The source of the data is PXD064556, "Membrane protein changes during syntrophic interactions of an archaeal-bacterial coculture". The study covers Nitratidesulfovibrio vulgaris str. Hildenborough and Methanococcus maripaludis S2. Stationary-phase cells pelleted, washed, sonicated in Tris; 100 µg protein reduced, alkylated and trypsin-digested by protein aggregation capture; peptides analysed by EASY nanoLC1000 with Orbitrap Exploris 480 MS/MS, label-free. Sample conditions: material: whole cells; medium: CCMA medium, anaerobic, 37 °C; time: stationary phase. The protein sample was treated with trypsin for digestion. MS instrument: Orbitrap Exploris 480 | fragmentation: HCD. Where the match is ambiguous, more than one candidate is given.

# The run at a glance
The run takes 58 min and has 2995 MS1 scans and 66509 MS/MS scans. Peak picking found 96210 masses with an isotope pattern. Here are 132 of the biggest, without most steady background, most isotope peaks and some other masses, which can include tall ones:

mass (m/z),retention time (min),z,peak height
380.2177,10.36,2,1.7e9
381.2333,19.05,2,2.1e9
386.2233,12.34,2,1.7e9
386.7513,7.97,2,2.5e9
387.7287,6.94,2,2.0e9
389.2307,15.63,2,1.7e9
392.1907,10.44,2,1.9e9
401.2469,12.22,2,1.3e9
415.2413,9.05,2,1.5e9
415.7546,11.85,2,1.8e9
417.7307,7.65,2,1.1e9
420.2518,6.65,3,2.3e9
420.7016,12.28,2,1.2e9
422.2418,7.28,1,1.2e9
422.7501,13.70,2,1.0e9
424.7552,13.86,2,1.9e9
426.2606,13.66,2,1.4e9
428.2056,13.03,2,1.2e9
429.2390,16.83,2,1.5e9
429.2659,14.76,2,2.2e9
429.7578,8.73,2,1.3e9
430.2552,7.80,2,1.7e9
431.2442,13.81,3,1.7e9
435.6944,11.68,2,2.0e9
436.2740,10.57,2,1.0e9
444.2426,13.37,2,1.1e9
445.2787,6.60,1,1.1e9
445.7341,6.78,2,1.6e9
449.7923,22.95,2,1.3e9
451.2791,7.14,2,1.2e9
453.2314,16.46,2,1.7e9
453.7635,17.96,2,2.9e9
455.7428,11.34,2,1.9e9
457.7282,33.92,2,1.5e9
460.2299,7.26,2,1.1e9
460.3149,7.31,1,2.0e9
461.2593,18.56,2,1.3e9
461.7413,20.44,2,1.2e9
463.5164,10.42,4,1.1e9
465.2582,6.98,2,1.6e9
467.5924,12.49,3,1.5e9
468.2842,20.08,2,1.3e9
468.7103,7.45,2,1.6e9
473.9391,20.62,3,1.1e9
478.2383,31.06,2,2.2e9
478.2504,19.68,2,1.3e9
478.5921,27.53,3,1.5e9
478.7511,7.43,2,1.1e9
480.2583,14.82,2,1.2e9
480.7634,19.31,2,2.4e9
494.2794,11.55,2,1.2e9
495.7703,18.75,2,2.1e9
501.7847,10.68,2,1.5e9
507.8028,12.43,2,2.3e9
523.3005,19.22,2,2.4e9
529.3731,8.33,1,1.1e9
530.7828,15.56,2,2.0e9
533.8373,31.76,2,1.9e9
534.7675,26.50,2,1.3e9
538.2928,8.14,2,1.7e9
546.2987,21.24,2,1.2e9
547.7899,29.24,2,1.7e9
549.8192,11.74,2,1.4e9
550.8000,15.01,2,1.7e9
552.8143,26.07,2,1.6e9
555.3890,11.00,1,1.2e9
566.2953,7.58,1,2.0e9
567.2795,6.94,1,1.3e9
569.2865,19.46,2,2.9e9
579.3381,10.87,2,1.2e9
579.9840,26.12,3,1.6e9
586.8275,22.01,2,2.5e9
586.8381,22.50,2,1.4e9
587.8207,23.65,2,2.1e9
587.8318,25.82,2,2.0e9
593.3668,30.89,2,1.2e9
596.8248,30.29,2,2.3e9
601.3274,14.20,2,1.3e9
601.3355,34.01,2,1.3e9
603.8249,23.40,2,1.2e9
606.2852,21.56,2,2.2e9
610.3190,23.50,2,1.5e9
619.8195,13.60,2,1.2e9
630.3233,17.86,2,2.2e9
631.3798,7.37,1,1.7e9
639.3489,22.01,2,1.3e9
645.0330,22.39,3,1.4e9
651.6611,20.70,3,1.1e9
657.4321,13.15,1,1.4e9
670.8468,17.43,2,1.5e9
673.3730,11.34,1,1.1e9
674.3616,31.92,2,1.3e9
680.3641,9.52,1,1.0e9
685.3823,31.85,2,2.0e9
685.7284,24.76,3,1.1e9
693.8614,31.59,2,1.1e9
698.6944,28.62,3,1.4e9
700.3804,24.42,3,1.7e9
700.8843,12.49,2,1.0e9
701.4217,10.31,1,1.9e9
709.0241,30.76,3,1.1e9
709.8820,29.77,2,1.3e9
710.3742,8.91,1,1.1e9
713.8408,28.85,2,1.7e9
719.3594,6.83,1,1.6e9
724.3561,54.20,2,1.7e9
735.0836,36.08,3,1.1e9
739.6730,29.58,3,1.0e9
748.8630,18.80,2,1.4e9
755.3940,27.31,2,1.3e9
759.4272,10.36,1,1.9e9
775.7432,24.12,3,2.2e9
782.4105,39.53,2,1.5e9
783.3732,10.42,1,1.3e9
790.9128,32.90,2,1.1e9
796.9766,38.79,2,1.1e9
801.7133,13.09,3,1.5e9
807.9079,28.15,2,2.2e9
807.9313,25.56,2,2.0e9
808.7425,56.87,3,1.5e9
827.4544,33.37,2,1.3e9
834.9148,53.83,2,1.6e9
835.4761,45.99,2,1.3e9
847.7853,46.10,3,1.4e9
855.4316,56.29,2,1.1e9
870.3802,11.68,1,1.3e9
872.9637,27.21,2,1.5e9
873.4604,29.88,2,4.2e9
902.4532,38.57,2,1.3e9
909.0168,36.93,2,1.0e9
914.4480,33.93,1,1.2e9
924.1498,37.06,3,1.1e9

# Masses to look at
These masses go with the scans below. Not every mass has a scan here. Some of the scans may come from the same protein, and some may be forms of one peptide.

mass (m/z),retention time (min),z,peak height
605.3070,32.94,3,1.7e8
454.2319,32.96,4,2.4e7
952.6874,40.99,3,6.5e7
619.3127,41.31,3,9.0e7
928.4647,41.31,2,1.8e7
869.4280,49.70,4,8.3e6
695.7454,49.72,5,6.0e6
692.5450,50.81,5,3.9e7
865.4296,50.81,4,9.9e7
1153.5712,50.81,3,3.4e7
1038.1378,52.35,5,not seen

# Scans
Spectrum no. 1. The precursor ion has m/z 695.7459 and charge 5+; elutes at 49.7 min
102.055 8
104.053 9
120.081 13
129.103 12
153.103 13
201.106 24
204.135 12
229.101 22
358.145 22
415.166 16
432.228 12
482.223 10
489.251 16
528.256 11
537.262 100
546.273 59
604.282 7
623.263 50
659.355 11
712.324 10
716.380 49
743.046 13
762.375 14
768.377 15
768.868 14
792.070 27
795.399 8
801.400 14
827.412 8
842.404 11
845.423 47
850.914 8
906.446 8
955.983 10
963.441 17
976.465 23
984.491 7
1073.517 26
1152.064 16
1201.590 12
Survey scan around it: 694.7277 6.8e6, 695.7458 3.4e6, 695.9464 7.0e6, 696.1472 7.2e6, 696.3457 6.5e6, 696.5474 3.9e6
Best hit: M(ox)FGRDPKDPFSEIFKVFGMGVPMEGLGGPMGK (99%)
Matched peaks:
102.055 → immonium E
104.053 → immonium M
120.081 → immonium F
129.103 → y_1-H2O
201.106 → internal PM-CO
204.135 → y_2
229.101 → internal PM
358.145 → internal PME
415.166 → internal PMEG
432.228 → y_4
482.223 → b_8++
489.251 → y_5
528.256 → y_11-H2O++
537.262 → y_11++
546.273 → y_6
604.282 → b_10++
623.263 → b_5
659.355 → y_7
712.324 → b_12++
716.380 → y_8
768.377 → b_20+++
768.868 → b_13++
801.400 → b_21+++
827.412 → y_9-H2O
842.404 → b_14++
845.423 → y_9
906.446 → b_15++
955.983 → b_16++
963.441 → b_8
976.465 → y_10
1073.517 → y_11
1152.064 → b_20++
1201.590 → b_21++

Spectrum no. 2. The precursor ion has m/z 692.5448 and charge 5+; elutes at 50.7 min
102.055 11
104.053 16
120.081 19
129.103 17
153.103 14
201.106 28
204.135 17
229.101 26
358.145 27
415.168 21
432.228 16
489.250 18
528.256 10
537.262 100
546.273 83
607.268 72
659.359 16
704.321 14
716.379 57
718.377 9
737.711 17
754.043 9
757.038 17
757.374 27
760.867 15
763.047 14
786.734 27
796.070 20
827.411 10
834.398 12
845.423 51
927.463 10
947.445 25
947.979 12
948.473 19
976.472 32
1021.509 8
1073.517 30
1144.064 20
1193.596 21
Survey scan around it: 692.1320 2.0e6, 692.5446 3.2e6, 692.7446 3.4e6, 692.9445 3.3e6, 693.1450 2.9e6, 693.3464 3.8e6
Compared with scan 1, this peptide measures about 16.01 Da lighter. The peaks in common include that scan's y_5, y_6, y_7, y_8, y_9, y_10, y_11 and y_11++. Moved by the same mass, divided by the ion's charge: scan 1's b_5 to 607.268, b_8 to 947.445, b_13++ to 760.867, b_14++ to 834.398, b_16++ to 947.979.
Best hit: MFGRDPKDPFSEIFKVFGMGVPMEGLGGPMGK (99%)
Matched peaks:
102.055 → immonium E
104.053 → immonium M
120.081 → immonium F
129.103 → y_1-H2O
201.106 → internal PM-CO
204.135 → y_2
229.101 → internal PM
358.145 → internal PME
415.168 → internal PMEG
432.228 → y_4
489.250 → y_5
528.256 → y_11-H2O++
537.262 → y_11++
546.273 → y_6
607.268 → b_5
659.359 → y_7
704.321 → b_6
716.379 → y_8
760.867 → b_13++
763.047 → b_20+++
796.070 → b_21+++
827.411 → y_9-H2O
834.398 → b_14++
845.423 → y_9
947.445 → b_8
947.979 → b_16++
948.473 → b_16++ 13C
976.472 → y_10
1021.509 → b_17++
1073.517 → y_11
1144.064 → b_20++
1193.596 → b_21++

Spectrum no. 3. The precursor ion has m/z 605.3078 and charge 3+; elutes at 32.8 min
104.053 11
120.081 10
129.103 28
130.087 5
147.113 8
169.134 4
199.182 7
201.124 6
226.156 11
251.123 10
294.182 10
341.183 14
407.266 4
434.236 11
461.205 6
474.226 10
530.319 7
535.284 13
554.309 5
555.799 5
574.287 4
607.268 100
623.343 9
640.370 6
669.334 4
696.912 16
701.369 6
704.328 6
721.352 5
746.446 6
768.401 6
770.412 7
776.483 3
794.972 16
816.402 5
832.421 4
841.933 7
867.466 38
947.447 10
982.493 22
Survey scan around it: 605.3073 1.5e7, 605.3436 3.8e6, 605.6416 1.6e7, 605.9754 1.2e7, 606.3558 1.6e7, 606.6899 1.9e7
Compared with scan 2, this peptide measures about 1644.79 Da lighter. Recurring here: scan 2's b_5, b_6 and b_8.
Best hit: MFGRDPKDPFSEIFK (99%)
Matched peaks:
104.053 → immonium M
120.081 → immonium F
129.103 → y_1-H2O
130.087 → y_1-NH3
147.113 → y_1
226.156 → internal PK
251.123 → a_2
294.182 → y_2
341.183 → internal DPK
407.266 → y_3
434.236 → y_7++
461.205 → internal PFSE
474.226 → b_8++
555.799 → y_9++
574.287 → internal PFSEI
607.268 → b_5
623.343 → y_5
704.328 → b_6
768.401 → y_13++
770.412 → y_6
832.421 → b_7
841.933 → y_14++
867.466 → y_7
947.447 → b_8
982.493 → y_8

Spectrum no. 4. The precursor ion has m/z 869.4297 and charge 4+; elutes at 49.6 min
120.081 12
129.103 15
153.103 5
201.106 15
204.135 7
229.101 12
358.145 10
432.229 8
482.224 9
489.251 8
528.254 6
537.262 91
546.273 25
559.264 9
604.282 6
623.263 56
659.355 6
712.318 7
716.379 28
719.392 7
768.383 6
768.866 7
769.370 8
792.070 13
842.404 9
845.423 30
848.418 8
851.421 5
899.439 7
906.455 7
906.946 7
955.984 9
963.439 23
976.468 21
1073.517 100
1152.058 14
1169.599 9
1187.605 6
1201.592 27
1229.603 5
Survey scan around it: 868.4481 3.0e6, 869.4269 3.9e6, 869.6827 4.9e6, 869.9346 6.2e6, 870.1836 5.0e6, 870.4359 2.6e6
Same neutral mass as scan 1, at another charge and at about the same time. The peaks in common include scan 1's y_5, y_6, y_7, y_8, y_9, y_10, y_11 and y_11++.
Best hit: M(ox)FGRDPKDPFSEIFKVFGMGVPMEGLGGPMGK (99%)
Matched peaks:
120.081 → immonium F
129.103 → y_1-H2O
201.106 → internal PM-CO
204.135 → y_2
229.101 → internal PM
358.145 → internal PME
432.229 → y_4
482.224 → b_8++
489.251 → y_5
528.254 → y_11-H2O++
537.262 → y_11++
546.273 → y_6
559.264 → b_5-CH4SO
604.282 → b_10++
623.263 → b_5
659.355 → y_7
712.318 → b_12++
716.379 → y_8
768.383 → b_20+++
768.866 → b_13++
769.370 → b_13++ 13C
842.404 → b_14++
845.423 → y_9
848.418 → b_7
899.439 → b_8-CH4SO
906.455 → b_15++
955.984 → b_16++
963.439 → b_8
976.468 → y_10
1073.517 → y_11
1152.058 → b_20++
1201.592 → b_21++
1229.603 → y_13

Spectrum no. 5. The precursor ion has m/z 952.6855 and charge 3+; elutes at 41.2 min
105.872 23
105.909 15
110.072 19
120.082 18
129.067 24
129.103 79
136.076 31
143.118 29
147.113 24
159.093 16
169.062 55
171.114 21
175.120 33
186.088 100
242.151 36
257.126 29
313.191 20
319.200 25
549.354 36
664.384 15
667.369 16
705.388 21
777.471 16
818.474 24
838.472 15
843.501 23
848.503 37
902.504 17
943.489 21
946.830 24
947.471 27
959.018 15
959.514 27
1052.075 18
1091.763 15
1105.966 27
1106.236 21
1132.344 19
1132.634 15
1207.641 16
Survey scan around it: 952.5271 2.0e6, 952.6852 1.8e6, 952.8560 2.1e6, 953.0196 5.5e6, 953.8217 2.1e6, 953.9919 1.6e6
Best hit: not identified

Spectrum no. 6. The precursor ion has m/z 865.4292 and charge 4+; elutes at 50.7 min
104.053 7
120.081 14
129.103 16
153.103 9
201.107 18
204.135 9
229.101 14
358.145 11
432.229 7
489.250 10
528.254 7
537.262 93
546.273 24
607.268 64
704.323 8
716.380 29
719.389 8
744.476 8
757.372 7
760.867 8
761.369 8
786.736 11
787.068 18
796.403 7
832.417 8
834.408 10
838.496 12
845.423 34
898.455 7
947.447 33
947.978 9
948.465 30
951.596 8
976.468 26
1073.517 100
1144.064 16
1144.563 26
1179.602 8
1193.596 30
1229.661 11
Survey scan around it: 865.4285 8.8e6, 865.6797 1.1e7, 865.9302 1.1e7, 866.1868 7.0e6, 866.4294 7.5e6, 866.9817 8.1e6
Same neutral mass as scan 2, in a different charge state and at about the same time. Shared peaks include that scan's y_4, y_5, y_6, y_8, y_9, y_10, y_11 and y_11++.
Best hit: MFGRDPKDPFSEIFKVFGMGVPMEGLGGPMGK (99%)
Matched peaks:
104.053 → immonium M
120.081 → immonium F
129.103 → y_1-H2O
201.107 → internal PM-CO
204.135 → y_2
229.101 → internal PM
358.145 → internal PME
432.229 → y_4
489.250 → y_5
528.254 → y_11-H2O++
537.262 → y_11++
546.273 → y_6
607.268 → b_5
704.323 → b_6
716.380 → y_8
760.867 → b_13++
761.369 → b_13++ 13C
832.417 → b_7
834.408 → b_14++
845.423 → y_9
898.455 → b_15++
947.447 → b_8
947.978 → b_16++
976.468 → y_10
1073.517 → y_11
1144.064 → b_20++
1144.563 → b_20++ 13C
1193.596 → b_21++

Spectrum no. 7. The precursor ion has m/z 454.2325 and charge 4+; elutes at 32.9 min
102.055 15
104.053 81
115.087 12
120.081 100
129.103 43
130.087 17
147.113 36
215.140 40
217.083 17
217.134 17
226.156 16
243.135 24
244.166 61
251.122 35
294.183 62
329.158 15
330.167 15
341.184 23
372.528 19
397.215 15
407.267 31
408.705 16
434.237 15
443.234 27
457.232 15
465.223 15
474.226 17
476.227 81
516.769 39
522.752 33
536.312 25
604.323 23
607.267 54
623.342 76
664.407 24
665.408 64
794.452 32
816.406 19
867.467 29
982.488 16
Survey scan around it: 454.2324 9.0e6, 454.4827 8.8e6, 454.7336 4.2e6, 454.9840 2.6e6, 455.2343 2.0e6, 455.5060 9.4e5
Same neutral mass as scan 3, in a different charge state and at about the same time. The peaks in common include that scan's b_8++, y_1, y_2, y_3, y_5, y_7, y_7++ and y_8.
Best hit: MFGRDPKDPFSEIFK (99%)
Matched peaks:
102.055 → immonium E
104.053 → immonium M
120.081 → immonium F
129.103 → y_1-H2O
130.087 → y_1-NH3
147.113 → y_1
215.140 → internal EI-CO
217.083 → internal SE
226.156 → internal PK
243.135 → internal EI
251.122 → a_2
294.183 → y_2
329.158 → internal GRD
330.167 → internal SEI
341.184 → internal DPK
407.267 → y_3
434.237 → y_7++
465.223 → b_8-H2O++
474.226 → b_8++
476.227 → internal FGRD
522.752 → b_9++
536.312 → y_4
604.323 → y_10++
607.267 → b_5
623.342 → y_5
867.467 → y_7
982.488 → y_8

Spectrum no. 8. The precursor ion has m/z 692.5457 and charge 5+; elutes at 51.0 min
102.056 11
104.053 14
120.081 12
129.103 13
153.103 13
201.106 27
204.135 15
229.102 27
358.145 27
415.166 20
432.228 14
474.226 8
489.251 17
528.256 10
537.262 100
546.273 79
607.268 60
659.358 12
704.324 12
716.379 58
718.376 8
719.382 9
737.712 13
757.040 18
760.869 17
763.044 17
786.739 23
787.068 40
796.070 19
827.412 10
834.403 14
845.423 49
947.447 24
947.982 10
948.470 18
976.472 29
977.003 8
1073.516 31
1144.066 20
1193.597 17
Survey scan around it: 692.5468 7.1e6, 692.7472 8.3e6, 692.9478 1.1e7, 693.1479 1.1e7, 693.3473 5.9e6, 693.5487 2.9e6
Same neutral mass as scan 6, at another charge and at about the same time. Shared peaks include that scan's y_4, y_5, y_6, y_8, y_9, y_10, y_11 and y_11++.
Best hit: MFGRDPKDPFSEIFKVFGMGVPMEGLGGPMGK (99%)
Matched peaks:
102.056 → immonium E
104.053 → immonium M
120.081 → immonium F
129.103 → y_1-H2O
201.106 → internal PM-CO
204.135 → y_2
229.102 → internal PM
358.145 → internal PME
415.166 → internal PMEG
432.228 → y_4
474.226 → b_8++
489.251 → y_5
528.256 → y_11-H2O++
537.262 → y_11++
546.273 → y_6
607.268 → b_5
659.358 → y_7
704.324 → b_6
716.379 → y_8
760.869 → b_13++
763.044 → b_20+++
796.070 → b_21+++
827.412 → y_9-H2O
834.403 → b_14++
845.423 → y_9
947.447 → b_8
947.982 → b_16++
976.472 → y_10
1073.516 → y_11
1144.066 → b_20++
1193.597 → b_21++

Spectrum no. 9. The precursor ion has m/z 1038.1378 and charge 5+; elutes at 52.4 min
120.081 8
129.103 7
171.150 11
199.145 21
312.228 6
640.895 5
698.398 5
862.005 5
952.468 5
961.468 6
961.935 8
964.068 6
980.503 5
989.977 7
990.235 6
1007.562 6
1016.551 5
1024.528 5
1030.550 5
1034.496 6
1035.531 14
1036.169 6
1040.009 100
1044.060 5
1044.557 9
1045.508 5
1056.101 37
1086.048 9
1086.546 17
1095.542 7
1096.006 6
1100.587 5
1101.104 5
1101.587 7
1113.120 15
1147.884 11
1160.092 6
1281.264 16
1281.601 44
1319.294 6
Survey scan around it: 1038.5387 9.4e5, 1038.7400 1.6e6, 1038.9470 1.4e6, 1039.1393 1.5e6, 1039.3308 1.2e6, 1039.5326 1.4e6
Best hit: no reliable match

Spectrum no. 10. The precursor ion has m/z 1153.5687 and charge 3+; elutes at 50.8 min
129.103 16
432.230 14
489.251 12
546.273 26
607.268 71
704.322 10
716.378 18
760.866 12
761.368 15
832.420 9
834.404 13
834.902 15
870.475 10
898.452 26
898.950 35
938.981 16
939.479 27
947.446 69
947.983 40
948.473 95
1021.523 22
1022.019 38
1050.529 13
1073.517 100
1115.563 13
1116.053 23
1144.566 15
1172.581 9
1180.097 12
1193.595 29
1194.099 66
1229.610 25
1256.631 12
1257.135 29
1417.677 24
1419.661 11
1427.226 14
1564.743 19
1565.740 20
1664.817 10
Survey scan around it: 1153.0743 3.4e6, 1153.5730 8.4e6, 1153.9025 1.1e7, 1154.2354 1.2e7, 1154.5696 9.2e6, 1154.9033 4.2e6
The same neutral mass as scan 2, at another charge and at about the same time. Shared peaks include that scan's b_16++, b_17++, b_21++, y_4, y_5, y_6, y_8 and y_11.
Best hit: MFGRDPKDPFSEIFKVFGMGVPMEGLGGPMGK (99%)
Matched peaks:
129.103 → y_1-H2O
432.230 → y_4
489.251 → y_5
546.273 → y_6
607.268 → b_5
704.322 → b_6
716.378 → y_8
760.866 → b_13++
761.368 → b_13++ 13C
832.420 → b_7
834.404 → b_14++
834.902 → b_14++ 13C
898.452 → b_15++
898.950 → b_15++ 13C
938.981 → b_16-H2O++
939.479 → b_16-NH3++
947.446 → b_8
947.983 → b_16++
1021.523 → b_17++
1022.019 → b_17++ 13C
1073.517 → y_11
1172.581 → y_12
1193.595 → b_21++
1194.099 → b_21++ 13C
1229.610 → y_13
1256.631 → y_24++
1257.135 → y_24++ 13C
1417.677 → y_15
1564.743 → y_16
1565.740 → y_16 13C

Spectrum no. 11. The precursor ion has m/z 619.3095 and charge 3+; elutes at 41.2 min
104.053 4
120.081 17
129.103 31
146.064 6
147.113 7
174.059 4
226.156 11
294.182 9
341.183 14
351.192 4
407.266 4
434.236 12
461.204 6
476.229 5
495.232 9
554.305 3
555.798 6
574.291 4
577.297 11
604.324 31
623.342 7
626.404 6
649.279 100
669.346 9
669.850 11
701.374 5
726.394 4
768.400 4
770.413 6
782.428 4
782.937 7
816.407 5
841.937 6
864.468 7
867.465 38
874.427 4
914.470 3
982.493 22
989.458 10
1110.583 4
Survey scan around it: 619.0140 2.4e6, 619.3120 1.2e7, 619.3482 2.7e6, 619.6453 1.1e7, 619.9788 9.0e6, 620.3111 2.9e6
Relative to scan 3, the neutral mass is about 42.01 Da heavier. The peaks in common include that scan's y_5, y_6, y_7, y_7++, y_8, y_9++, y_13++ and y_14++. Shifted by that mass, divided by the ion's charge: scan 3's b_5 to 649.279, b_7 to 874.427, b_8 to 989.458, b_8++ to 495.232.
Best hit: (ac)-MFGRDPKDPFSEIFK (99%)
Matched peaks:
104.053 → immonium M
120.081 → immonium F
129.103 → y_1-H2O
146.064 → a_1
147.113 → y_1
174.059 → b_1
226.156 → internal PK
294.182 → y_2
341.183 → internal DPK
407.266 → y_3
434.236 → y_7++
461.204 → internal PFSE
476.229 → internal FGRD
495.232 → b_8++
555.798 → y_9++
574.291 → internal PFSEI
604.324 → y_10++
623.342 → y_5
649.279 → b_5
768.400 → y_13++
770.413 → y_6
841.937 → y_14++
867.465 → y_7
874.427 → b_7
982.493 → y_8
989.458 → b_8
1110.583 → y_9

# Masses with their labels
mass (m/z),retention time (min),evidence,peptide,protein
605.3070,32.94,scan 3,MFGRDPKDPFSEIFK,hsp20
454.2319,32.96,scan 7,MFGRDPKDPFSEIFK,hsp20
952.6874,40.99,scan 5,not assigned,-
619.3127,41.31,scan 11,(ac)-MFGRDPKDPFSEIFK,hsp20
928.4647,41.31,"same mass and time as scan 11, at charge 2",(ac)-MFGRDPKDPFSEIFK,hsp20
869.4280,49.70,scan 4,M(ox)FGRDPKDPFSEIFKVFGMGVPMEGLGGPMGK,hsp20
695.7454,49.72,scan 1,M(ox)FGRDPKDPFSEIFKVFGMGVPMEGLGGPMGK,hsp20
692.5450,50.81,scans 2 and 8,MFGRDPKDPFSEIFKVFGMGVPMEGLGGPMGK,hsp20
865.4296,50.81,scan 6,MFGRDPKDPFSEIFKVFGMGVPMEGLGGPMGK,hsp20
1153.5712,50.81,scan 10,MFGRDPKDPFSEIFKVFGMGVPMEGLGGPMGK,hsp20
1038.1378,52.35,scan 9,not assigned,-

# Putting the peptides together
- Scans 1, 2, 3, 4, 6, 7, 8, 10 and 11: 2 peptides of Heat shock protein Hsp20 (hsp20, Q6LZE5, Methanococcus maripaludis). These scans cover residues 1-32 of its 154 residues.